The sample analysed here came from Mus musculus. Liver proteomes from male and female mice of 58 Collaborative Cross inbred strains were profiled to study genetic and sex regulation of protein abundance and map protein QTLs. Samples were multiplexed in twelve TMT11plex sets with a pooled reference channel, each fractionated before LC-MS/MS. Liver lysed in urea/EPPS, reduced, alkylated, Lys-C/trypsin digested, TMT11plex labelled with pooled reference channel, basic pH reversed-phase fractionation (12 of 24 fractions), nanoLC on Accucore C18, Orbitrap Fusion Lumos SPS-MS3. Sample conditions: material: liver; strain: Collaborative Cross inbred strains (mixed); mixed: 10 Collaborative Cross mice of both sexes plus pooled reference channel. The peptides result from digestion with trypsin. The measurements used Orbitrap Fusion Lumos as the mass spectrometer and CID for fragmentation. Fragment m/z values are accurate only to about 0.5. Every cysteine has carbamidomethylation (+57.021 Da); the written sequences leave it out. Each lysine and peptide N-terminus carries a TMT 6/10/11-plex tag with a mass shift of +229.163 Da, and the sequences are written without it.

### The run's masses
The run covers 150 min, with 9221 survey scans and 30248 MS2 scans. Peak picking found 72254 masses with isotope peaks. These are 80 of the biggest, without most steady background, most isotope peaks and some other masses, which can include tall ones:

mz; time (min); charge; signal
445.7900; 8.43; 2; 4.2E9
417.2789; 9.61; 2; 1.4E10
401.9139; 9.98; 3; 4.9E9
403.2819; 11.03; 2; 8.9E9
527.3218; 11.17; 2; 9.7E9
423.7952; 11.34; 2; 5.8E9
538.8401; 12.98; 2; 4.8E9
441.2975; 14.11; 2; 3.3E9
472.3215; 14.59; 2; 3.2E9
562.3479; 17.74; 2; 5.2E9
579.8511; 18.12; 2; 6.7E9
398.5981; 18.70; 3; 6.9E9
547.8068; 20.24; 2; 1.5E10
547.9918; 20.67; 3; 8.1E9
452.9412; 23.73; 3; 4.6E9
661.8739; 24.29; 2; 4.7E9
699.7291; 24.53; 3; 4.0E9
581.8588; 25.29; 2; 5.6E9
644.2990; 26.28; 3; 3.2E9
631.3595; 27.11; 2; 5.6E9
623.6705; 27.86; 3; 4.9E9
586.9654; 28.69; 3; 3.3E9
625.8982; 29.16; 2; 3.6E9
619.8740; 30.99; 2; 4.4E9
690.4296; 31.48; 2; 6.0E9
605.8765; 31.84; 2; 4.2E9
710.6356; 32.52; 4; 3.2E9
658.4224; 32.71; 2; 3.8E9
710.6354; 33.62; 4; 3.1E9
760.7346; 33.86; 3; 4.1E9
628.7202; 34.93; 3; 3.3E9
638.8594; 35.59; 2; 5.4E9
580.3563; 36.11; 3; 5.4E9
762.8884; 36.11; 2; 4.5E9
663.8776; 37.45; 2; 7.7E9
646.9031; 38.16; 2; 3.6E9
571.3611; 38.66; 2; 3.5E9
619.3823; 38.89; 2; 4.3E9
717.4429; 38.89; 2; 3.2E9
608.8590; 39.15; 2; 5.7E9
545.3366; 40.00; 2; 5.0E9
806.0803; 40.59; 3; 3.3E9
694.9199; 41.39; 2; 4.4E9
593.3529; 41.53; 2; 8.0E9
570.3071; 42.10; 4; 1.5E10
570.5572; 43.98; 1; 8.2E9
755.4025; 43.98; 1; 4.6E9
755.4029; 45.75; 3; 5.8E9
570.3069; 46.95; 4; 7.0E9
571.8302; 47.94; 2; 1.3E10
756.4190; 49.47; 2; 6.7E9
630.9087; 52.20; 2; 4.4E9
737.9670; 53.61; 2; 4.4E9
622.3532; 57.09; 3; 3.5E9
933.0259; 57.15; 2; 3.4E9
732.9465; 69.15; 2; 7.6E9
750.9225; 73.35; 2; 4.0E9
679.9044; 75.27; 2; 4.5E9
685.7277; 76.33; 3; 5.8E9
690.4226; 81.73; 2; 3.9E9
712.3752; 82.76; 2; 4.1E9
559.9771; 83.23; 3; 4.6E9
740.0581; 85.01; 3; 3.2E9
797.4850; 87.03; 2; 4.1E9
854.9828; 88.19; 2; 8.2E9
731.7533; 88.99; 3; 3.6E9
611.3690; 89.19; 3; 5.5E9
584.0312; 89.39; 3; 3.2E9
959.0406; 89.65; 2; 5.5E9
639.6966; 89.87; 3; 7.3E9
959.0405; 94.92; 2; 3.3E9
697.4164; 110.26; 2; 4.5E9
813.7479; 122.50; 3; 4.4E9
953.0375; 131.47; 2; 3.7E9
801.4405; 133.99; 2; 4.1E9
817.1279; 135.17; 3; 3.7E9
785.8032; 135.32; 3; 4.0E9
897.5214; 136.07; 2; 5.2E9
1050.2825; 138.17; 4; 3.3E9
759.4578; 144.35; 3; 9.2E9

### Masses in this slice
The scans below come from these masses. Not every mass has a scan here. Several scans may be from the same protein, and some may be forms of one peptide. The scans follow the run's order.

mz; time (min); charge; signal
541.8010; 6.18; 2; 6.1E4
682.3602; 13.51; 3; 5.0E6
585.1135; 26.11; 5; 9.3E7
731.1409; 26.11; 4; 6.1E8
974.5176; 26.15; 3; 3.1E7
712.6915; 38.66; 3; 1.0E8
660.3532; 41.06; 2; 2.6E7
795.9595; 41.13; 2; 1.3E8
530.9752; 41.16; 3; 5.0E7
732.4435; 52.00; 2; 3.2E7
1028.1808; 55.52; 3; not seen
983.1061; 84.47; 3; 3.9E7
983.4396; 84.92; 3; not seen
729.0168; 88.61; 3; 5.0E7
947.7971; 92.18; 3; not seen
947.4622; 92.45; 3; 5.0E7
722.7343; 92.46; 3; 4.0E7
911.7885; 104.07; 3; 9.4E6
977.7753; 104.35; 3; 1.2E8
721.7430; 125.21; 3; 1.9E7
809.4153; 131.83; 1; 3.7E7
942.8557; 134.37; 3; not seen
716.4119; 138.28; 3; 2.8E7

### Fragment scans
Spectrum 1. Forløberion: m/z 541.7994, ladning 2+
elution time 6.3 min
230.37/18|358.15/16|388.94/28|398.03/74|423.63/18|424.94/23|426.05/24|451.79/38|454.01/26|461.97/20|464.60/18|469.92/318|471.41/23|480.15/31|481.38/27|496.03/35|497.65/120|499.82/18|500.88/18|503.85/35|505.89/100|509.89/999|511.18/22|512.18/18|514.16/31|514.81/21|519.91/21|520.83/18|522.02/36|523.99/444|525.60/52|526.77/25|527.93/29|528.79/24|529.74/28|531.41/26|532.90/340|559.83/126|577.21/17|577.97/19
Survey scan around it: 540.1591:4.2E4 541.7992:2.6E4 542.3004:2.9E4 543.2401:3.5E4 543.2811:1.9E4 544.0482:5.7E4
Peaks accounted for: none
Proposed peptide: unidentified

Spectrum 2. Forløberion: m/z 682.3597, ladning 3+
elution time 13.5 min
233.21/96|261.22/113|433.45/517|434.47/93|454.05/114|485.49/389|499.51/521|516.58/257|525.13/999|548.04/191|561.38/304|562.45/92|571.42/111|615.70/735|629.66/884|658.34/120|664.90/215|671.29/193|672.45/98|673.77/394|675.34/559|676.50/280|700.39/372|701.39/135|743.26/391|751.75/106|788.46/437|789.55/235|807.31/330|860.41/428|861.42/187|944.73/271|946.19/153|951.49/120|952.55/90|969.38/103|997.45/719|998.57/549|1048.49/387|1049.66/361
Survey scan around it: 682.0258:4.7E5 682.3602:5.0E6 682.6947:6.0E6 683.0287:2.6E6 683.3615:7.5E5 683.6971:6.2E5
Peaks accounted for: 433.45 y2 | 561.38 y3 | 675.34 y4 | 788.46 y5 | 951.49 y6 | 1048.49 y7 | 525.13 y7++ | 673.77 y9++ | 571.42 b3 | 700.39 b4 | 860.41 b5 | 997.45 b6 | 499.51 b6++ | 548.04 b7++ | 629.66 b8++ | 743.26 b10++ | 807.31 b11++ | 658.34 y4-NH3 | 434.47 y2 iso1 | 562.45 y3 iso1 | 676.50 y4 iso1 | 701.39 b4 iso1 | 789.55 y5 iso1 | 861.42 b5 iso1 | 952.55 y6 iso1 | 998.57 b6 iso1
Proposed peptide: NQVECHPYLNQGK, 99%
Source protein: Estradiol 17 beta-dehydrogenase 5 (Akr1c6, P70694)

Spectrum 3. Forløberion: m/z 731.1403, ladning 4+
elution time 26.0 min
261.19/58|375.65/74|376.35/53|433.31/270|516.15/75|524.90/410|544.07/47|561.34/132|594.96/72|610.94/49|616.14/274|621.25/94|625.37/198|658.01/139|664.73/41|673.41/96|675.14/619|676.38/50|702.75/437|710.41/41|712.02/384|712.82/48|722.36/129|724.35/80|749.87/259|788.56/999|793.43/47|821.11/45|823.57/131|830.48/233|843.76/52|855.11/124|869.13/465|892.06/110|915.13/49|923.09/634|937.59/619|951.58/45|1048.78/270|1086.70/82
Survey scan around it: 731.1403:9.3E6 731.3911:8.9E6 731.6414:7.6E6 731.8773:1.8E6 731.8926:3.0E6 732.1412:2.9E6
Compared with scan 2, this peptide measures about 876.47 Da heavier. The peaks in common include that scan's y2, y3, y5, y6, y7, y7++ and y9++. Moved by the same mass, divided by the ion's charge: scan 2's b6++ to 937.59 (b11++ here).
Peaks accounted for: 376.35 y1 | 433.31 y2 | 561.34 y3 | 788.56 y5 | 951.58 y6 | 1048.78 y7 | 524.90 y7++ | 673.41 y9++ | 1086.70 y16++ | 610.94 b6++ | 724.35 b8++ | 869.13 b10++ | 937.59 b11++ | 625.37 b11+++ | 658.01 b12+++ | 712.02 b13+++ | 749.87 b14+++ | 722.36 a2 | 675.14 b7++ or y4 | 830.48 b3-NH3 or b16+++
Proposed peptide: YKPVCNQVECHPYLNQGK, 99%
Source protein: Estradiol 17 beta-dehydrogenase 5 (Akr1c6, P70694)

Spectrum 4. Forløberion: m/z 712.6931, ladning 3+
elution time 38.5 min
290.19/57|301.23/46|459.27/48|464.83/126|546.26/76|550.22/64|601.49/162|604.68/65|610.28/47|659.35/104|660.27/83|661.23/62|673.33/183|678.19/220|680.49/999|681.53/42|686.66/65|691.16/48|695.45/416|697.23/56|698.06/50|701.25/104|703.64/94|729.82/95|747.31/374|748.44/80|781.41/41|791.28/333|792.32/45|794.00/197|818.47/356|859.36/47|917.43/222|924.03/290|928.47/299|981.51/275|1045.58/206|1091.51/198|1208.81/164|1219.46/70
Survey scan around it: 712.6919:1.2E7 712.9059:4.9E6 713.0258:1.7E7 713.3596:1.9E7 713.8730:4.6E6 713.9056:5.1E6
Peaks accounted for: 290.19 y2 | 550.22 y4 | 678.19 y5 | 791.28 y6 | 928.47 y7 | 464.83 y7++ | 1091.51 y8 | 546.26 y8++ | 1219.46 y9 | 610.28 y9++ | 695.45 y11++ | 747.31 b5 | 818.47 b6 | 917.43 b7 | 459.27 b7++ | 1045.58 b8 | 1208.81 b9 | 604.68 b9++ | 673.33 b10++ | 729.82 b11++ | 794.00 b12++ | 859.36 b13++ | 924.03 b14++ | 981.51 b15++ | 601.49 y9-H2O++ | 748.44 b5 iso1 | 792.32 y6 iso1
Proposed peptide: TLSTDAVQYHLQMEDR, 99%
Source protein: Fibronectin type-III domain-containing protein 3A (Fndc3a, Q8BX90)

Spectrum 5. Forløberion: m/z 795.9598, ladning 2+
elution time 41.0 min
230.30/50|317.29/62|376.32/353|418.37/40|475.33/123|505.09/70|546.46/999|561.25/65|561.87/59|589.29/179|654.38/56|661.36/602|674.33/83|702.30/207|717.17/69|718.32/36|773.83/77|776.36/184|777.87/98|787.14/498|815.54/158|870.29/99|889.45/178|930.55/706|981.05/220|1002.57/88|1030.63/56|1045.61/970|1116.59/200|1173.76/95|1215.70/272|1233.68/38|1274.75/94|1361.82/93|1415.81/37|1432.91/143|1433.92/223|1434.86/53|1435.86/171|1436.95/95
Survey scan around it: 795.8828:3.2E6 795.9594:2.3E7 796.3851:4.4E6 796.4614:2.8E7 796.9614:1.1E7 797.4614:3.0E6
Peaks accounted for: 376.32 y1 | 546.46 y3 | 661.36 y4 | 776.36 y5 | 889.45 y6 | 1002.57 y7 | 1173.76 y9 | 1274.75 y10 | 317.29 b1 | 418.37 b2 | 589.29 b4 | 702.30 b5 | 815.54 b6 | 930.55 b7 | 1045.61 b8 | 1215.70 b10 | 561.25 a4 | 475.33 b3 or y2 | 1116.59 b9 or y8 | 787.14 parent-H2O++
Proposed peptide: STGNLLDDAVK, 99%
Source protein: Growth arrest-specific protein 2 (Gas2, P11862)

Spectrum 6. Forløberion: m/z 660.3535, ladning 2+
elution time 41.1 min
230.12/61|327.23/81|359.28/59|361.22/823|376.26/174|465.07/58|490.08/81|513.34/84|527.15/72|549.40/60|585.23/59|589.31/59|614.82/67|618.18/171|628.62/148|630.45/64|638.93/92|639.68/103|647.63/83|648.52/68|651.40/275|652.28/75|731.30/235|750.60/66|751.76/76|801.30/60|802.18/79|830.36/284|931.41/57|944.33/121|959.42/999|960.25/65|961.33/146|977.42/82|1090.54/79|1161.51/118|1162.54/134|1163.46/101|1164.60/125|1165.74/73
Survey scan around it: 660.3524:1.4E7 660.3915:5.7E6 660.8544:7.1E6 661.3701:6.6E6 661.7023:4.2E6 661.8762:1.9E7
Peaks accounted for: 361.22 y2 | 490.08 y3 | 589.31 y4 | 801.30 y6 | 961.33 y7 | 359.28 b1 | 618.18 b3 | 731.30 b4 | 830.36 b5 | 959.42 b6 | 944.33 y7-NH3 | 931.41 a6 | 651.40 parent-H2O++ | 960.25 b6 iso1
Proposed peptide: ECVLVEWR, 99%
Source protein: WD repeat-containing protein 75 (Wdr75, Q3U821)

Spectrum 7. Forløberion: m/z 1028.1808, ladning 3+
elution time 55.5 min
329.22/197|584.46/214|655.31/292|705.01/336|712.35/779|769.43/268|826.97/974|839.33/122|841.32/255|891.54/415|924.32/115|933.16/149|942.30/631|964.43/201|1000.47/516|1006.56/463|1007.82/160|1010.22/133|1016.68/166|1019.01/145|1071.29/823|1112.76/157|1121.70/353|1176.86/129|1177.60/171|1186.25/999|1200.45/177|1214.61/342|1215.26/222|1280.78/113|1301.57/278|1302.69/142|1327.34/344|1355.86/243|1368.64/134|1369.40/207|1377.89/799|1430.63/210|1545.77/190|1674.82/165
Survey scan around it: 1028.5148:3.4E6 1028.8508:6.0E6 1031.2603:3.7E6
Peaks accounted for: 329.22 y3 | 655.31 y6 | 712.35 y7 | 841.32 y8 | 1200.45 y11 | 1301.57 y12 | 1430.63 y13 | 1545.77 y14 | 1674.82 y15 | 839.33 b5 | 584.46 b8++ | 1280.78 b9 | 705.01 b10++ | 769.43 b11++ | 826.97 b12++ | 891.54 b13++ | 1006.56 b15++ | 1121.70 b17++ | 1186.25 b18++ | 1214.61 b19++ | 1327.34 b21++ | 1377.89 b22++ | 933.16 b14-H2O++ | 1112.76 b17-H2O++ | 1368.64 b22-H2O++ | 942.30 y9 or b14++ | 1071.29 b16++ or y10 | 1302.69 y12 iso1
Proposed peptide: ARPVWITNLQEDETEETEGPQTPGR, 99%
Source protein: WD repeat-containing protein 53 (Wdr53, Q9DB94)

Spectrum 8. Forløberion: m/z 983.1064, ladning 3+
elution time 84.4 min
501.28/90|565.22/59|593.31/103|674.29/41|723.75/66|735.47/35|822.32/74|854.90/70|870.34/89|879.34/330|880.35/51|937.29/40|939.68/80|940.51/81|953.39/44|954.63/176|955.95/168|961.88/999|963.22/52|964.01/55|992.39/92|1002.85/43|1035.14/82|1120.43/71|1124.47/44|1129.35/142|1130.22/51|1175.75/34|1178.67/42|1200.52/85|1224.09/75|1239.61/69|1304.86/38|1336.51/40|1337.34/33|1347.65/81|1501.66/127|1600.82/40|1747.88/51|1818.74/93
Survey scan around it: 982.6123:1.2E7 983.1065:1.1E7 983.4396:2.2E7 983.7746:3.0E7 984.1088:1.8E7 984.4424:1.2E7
Peaks accounted for: 593.31 y5 | 879.34 y8 | 992.39 y9 | 1129.35 y10 | 565.22 y10++ | 1200.52 y11 | 1347.65 y12 | 674.29 y12++ | 723.75 y13++ | 1224.09 y22++ | 501.28 b3 | 735.47 b5 | 953.39 b7 | 1124.47 b9 | 1239.61 b10 | 1501.66 b12 | 1600.82 b13 | 1747.88 b14 | 1818.74 b15 | 1035.14 b17++ | 1120.43 b19++ | 1336.51 b23++ | 880.35 y8 iso1 | 1130.22 y10 iso1
Proposed peptide: VGDSM[Oxidation]SMGNDFDVFAHIGNDTSETR, 55%; alternatively VGDSMSM[Oxidation]GNDFDVFAHIGNDTSETR, 40%
Source protein: Protein-glutamine gamma-glutamyltransferase 2 (Tgm2, P21981)

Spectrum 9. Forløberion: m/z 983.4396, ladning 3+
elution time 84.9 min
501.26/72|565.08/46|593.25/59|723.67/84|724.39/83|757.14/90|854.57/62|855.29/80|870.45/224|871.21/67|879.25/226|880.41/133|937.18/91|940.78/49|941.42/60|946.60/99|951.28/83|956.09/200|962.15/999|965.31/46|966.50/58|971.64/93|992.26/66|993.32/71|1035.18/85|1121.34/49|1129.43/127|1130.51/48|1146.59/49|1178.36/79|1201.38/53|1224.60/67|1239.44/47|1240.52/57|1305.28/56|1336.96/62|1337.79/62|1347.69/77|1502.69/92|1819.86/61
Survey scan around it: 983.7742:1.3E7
Peaks accounted for: 593.25 y5 | 879.25 y8 | 1129.43 y10 | 1347.69 y12 | 723.67 y13++ | 855.29 y15++ | 501.26 b3 | 1239.44 b10 | 1035.18 b17++ | 1178.36 b20++ | 1336.96 b23++ | 880.41 y8 iso1 | 1130.51 y10 iso1
Proposed peptide: VGDSM[Oxidation]SMGNDFDVFAHIGNDTSETR isolated at M+1, 40%; alternatively VGDSM[Oxidation]SMGN[Deamidated]DFDVFAHIGNDTSETR, 30%
Source protein: Protein-glutamine gamma-glutamyltransferase 2 (Tgm2, P21981), if the peptide is right

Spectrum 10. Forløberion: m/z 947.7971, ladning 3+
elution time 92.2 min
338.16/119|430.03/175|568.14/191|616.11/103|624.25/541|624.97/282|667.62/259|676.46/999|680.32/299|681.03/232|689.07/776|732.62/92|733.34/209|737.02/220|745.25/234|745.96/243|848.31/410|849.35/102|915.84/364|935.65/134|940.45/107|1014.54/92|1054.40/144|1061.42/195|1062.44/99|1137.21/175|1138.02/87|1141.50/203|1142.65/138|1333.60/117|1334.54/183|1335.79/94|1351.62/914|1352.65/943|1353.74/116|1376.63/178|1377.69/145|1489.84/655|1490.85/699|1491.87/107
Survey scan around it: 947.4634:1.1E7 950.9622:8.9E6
Peaks accounted for: 338.16 y2 | 568.14 y4 | 940.45 y8 | 1054.40 y9 | 1141.50 y10 | 1351.62 y12 | 676.46 y12++ | 733.34 y13++ | 848.31 b6 | 1061.42 b8 | 624.25 b9++ | 1376.63 b10 | 689.07 b10++ | 1489.84 b11 | 745.25 b11++ | 1137.21 b19++ | 1334.54 y12-NH3 | 1333.60 b22++ or y12-H2O | 849.35 b6 iso1 | 1062.44 b8 iso1 | 1142.65 y10 iso1 | 1352.65 y12 iso1 | 1377.69 b10 iso1 | 1490.85 b11 iso1
Proposed peptide: SATCAQVNWEIPLSNGTDVTEYR isolated at M+1, 90%
Source protein: Fibronectin type-III domain-containing protein 3A (Fndc3a, Q8BX90)

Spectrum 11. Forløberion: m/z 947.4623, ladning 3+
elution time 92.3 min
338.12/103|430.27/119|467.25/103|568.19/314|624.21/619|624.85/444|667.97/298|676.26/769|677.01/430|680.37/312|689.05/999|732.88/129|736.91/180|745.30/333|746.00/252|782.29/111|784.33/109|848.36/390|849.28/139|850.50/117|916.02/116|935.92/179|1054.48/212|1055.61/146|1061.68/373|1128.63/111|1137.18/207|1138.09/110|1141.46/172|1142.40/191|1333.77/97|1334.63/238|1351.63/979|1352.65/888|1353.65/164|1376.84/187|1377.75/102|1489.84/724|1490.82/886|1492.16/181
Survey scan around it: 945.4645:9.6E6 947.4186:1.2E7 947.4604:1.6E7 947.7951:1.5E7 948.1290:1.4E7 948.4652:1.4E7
Peaks accounted for: 338.12 y2 | 467.25 y3 | 568.19 y4 | 782.29 y6 | 1054.48 y9 | 1141.46 y10 | 1351.63 y12 | 676.26 y12++ | 732.88 y13++ | 848.36 b6 | 1376.84 b10 | 689.05 b10++ | 1489.84 b11 | 745.30 b11++ | 1137.18 b19++ | 1333.77 b22++ | 1334.63 y12-NH3 | 849.28 b6 iso1 | 1055.61 y9 iso1 | 1352.65 y12 iso1 | 1377.75 b10 iso1
Proposed peptide: SATCAQVNWEIPLSNGTDVTEYR, 90%
Source protein: Fibronectin type-III domain-containing protein 3A (Fndc3a, Q8BX90)

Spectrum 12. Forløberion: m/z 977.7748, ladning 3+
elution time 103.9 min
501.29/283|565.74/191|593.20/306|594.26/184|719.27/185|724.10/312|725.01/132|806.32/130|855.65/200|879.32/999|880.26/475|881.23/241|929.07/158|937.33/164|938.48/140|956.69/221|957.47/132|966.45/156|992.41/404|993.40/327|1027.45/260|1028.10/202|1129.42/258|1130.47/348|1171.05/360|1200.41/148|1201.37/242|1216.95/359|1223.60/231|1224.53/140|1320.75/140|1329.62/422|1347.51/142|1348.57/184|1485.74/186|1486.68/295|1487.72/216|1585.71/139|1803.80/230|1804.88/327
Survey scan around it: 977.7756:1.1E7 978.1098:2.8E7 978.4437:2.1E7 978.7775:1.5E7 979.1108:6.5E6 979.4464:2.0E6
Peaks accounted for: 593.20 y5 | 879.32 y8 | 992.41 y9 | 1129.42 y10 | 1200.41 y11 | 1347.51 y12 | 724.10 y13++ | 501.29 b3 | 719.27 b5 | 806.32 b6 | 937.33 b7 | 1223.60 b10 | 1485.74 b12 | 1027.45 b17++ | 966.45 a8 | 880.26 y8 iso1 | 993.40 y9 iso1 | 1224.53 b10 iso1
Proposed peptide: VGDSMSMGNDFDVFAHIGNDTSETR, 99%
Source protein: Protein-glutamine gamma-glutamyltransferase 2 (Tgm2, P21981)

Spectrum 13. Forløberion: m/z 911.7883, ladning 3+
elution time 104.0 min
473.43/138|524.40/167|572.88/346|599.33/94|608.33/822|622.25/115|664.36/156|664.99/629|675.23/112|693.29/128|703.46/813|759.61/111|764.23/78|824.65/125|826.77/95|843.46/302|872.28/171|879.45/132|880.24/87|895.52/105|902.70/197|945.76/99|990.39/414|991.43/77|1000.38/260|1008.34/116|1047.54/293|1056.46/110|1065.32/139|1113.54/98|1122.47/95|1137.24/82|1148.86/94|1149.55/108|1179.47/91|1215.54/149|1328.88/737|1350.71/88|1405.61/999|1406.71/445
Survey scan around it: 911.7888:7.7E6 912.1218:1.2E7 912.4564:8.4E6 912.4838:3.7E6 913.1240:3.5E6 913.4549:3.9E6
Peaks accounted for: 622.25 y5 | 693.29 y6 | 764.23 y7 | 1008.34 y9 | 1065.32 y10 | 1122.47 y11 | 1179.47 y12 | 1405.61 y14 | 703.46 y14++ | 872.28 y18++ | 945.76 y19++ | 843.46 b6 | 990.39 b7 | 572.88 b9++ | 1215.54 b10 | 1328.88 b11 | 664.99 b11++ | 1056.46 b20++ | 1113.54 b21++ | 1149.55 b22++ | 524.40 b8++ or y10-H2O++ | 675.23 b4 or y6-H2O | 1406.71 y14 iso1
Proposed peptide: TQDTPAFGPALPEGGGPFAANADFR, 99%
Source protein: Signal-induced proliferation-associated protein 1 (Sipa1, P46062)

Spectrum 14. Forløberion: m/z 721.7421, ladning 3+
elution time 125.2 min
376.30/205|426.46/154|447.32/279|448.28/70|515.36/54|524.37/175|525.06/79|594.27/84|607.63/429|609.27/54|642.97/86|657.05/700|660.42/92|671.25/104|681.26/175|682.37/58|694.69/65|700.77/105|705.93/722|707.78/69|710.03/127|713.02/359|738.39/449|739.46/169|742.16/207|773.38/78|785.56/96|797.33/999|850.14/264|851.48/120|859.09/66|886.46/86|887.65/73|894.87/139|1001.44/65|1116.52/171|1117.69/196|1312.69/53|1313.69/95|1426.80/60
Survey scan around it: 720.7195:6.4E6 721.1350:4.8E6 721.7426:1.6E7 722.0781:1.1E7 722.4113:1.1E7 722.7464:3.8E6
Peaks accounted for: 376.30 y1 | 447.32 y2 | 594.27 y3 | 681.26 y4 | 738.39 y5 | 851.48 y6 | 426.46 y6++ | 524.37 y8++ | 660.42 b4 | 773.38 b5 | 886.46 b6 | 1001.44 b7 | 1116.52 b8 | 607.63 b9++ | 1312.69 b10 | 657.05 b10++ | 742.16 b12++ | 785.56 b13++ | 859.09 b14++ | 894.87 b15++ | 515.36 y8-H2O++ | 850.14 b14-H2O++ | 448.28 y2 iso1 | 682.37 y4 iso1 | 739.46 y5 iso1
Proposed peptide: SFPVLLDDPVLGSM[Oxidation]AK, 99%
Source protein: a variant or close relative of Estradiol 17 beta-dehydrogenase 5 (Akr1c6, P70694)

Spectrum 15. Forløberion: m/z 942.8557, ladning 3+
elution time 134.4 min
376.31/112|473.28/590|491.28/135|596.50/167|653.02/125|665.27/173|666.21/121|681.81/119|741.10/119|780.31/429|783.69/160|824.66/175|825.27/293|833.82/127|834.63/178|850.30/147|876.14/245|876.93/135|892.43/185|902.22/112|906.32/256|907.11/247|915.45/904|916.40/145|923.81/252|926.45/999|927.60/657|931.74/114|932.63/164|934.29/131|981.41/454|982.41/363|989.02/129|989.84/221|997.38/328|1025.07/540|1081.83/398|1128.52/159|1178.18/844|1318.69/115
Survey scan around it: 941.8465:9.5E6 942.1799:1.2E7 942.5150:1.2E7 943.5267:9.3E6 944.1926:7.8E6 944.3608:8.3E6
Peaks accounted for: 376.31 y1 | 473.28 y2 | 926.45 y6 | 997.38 y7 | 1318.69 y10 | 923.81 y15++ | 981.41 b7 | 491.28 b7++ | 596.50 b9++ | 653.02 b10++ | 681.81 b11++ | 783.69 b13++ | 833.82 b14++ | 915.45 b15++ | 1128.52 b19++ | 850.30 b6-H2O | 906.32 b15-H2O++ | 927.60 y6 iso1 | 982.41 b7 iso1
Proposed peptide: LSD[Dehydrated]GHFIPILGFGTYAPQEVPK, 45%; alternatively LS[Dehydrated]DGHFIPILGFGTYAPQEVPK, 40%
Source protein: Estradiol 17 beta-dehydrogenase 5 (Akr1c6, P70694)

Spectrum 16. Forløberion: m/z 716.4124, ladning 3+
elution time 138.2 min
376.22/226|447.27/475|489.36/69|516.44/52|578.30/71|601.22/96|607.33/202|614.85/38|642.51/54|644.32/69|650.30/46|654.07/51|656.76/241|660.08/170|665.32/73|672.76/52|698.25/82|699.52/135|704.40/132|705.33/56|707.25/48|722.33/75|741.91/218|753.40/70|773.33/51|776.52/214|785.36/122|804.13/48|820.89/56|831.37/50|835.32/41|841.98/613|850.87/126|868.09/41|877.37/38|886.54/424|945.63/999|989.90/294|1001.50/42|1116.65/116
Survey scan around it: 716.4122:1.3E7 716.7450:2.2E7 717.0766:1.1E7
Against scan 14, the neutral mass is about 15.99 Da lighter. Shared peaks include that scan's b5, b7, b8, b9++, b10++, b12++, y1 and y2. Moved by the same mass, divided by the ion's charge: scan 14's b14++ to 850.87, y3 to 578.30, y4 to 665.32, y5 to 722.33, y6 to 835.32.
Peaks accounted for: 376.22 y1 | 447.27 y2 | 578.30 y3 | 665.32 y4 | 722.33 y5 | 835.32 y6 | 516.44 y8++ | 773.33 b5 | 1001.50 b7 | 1116.65 b8 | 607.33 b9++ | 656.76 b10++ | 741.91 b12++ | 850.87 b14++ | 776.52 b13-H2O++ | 841.98 b14-H2O++ | 704.40 b11-H2O++ or y5-H2O | 886.54 b6 or b15++
Proposed peptide: SFPVLLDDPVLGSMAK, 99%
Source protein: a variant or close relative of Estradiol 17 beta-dehydrogenase 5 (Akr1c6, P70694)

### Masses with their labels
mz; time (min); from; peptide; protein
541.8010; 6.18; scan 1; not assigned; -
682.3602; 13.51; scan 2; NQVECHPYLNQGK; Akr1c6
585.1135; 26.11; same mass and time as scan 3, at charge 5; YKPVCNQVECHPYLNQGK; Akr1c6
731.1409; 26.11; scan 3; YKPVCNQVECHPYLNQGK; Akr1c6
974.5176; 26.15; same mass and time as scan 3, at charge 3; YKPVCNQVECHPYLNQGK; Akr1c6
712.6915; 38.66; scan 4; TLSTDAVQYHLQMEDR; Fndc3a
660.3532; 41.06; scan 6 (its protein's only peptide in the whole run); ECVLVEWR; Wdr75 (rests on one peptide)
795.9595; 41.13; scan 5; STGNLLDDAVK; Gas2
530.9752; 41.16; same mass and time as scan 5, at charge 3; STGNLLDDAVK; Gas2
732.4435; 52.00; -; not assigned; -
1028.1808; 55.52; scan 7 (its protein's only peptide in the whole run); ARPVWITNLQEDETEETEGPQTPGR; Wdr53 (rests on one peptide)
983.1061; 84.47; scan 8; VGDSM[Oxidation]SMGNDFDVFAHIGNDTSETR (site uncertain); Tgm2
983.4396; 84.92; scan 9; VGDSM[Oxidation]SMGNDFDVFAHIGNDTSETR isolated at M+1 (only a guess); Tgm2, if the peptide is right
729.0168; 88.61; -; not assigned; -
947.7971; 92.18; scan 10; SATCAQVNWEIPLSNGTDVTEYR isolated at M+1; Fndc3a
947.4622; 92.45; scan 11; SATCAQVNWEIPLSNGTDVTEYR; Fndc3a
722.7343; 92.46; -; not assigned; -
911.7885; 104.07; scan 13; TQDTPAFGPALPEGGGPFAANADFR; Sipa1
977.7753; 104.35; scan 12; VGDSMSMGNDFDVFAHIGNDTSETR; Tgm2
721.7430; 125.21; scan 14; SFPVLLDDPVLGSM[Oxidation]AK; a variant or close relative of Akr1c6
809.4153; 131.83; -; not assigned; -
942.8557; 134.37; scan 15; LSD[Dehydrated]GHFIPILGFGTYAPQEVPK (site uncertain); Akr1c6
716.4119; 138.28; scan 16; SFPVLLDDPVLGSMAK; a variant or close relative of Akr1c6

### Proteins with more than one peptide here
- Scans 2, 3, 14, 15 and 16: 4 peptides of Estradiol 17 beta-dehydrogenase 5 (Akr1c6, P70694) or of its close relatives.
- Scans 4, 10 and 11: 2 peptides of Fibronectin type-III domain-containing protein 3A (Fndc3a, Q8BX90). These scans cover residues 771-793 and 978-993 of its 1198 residues.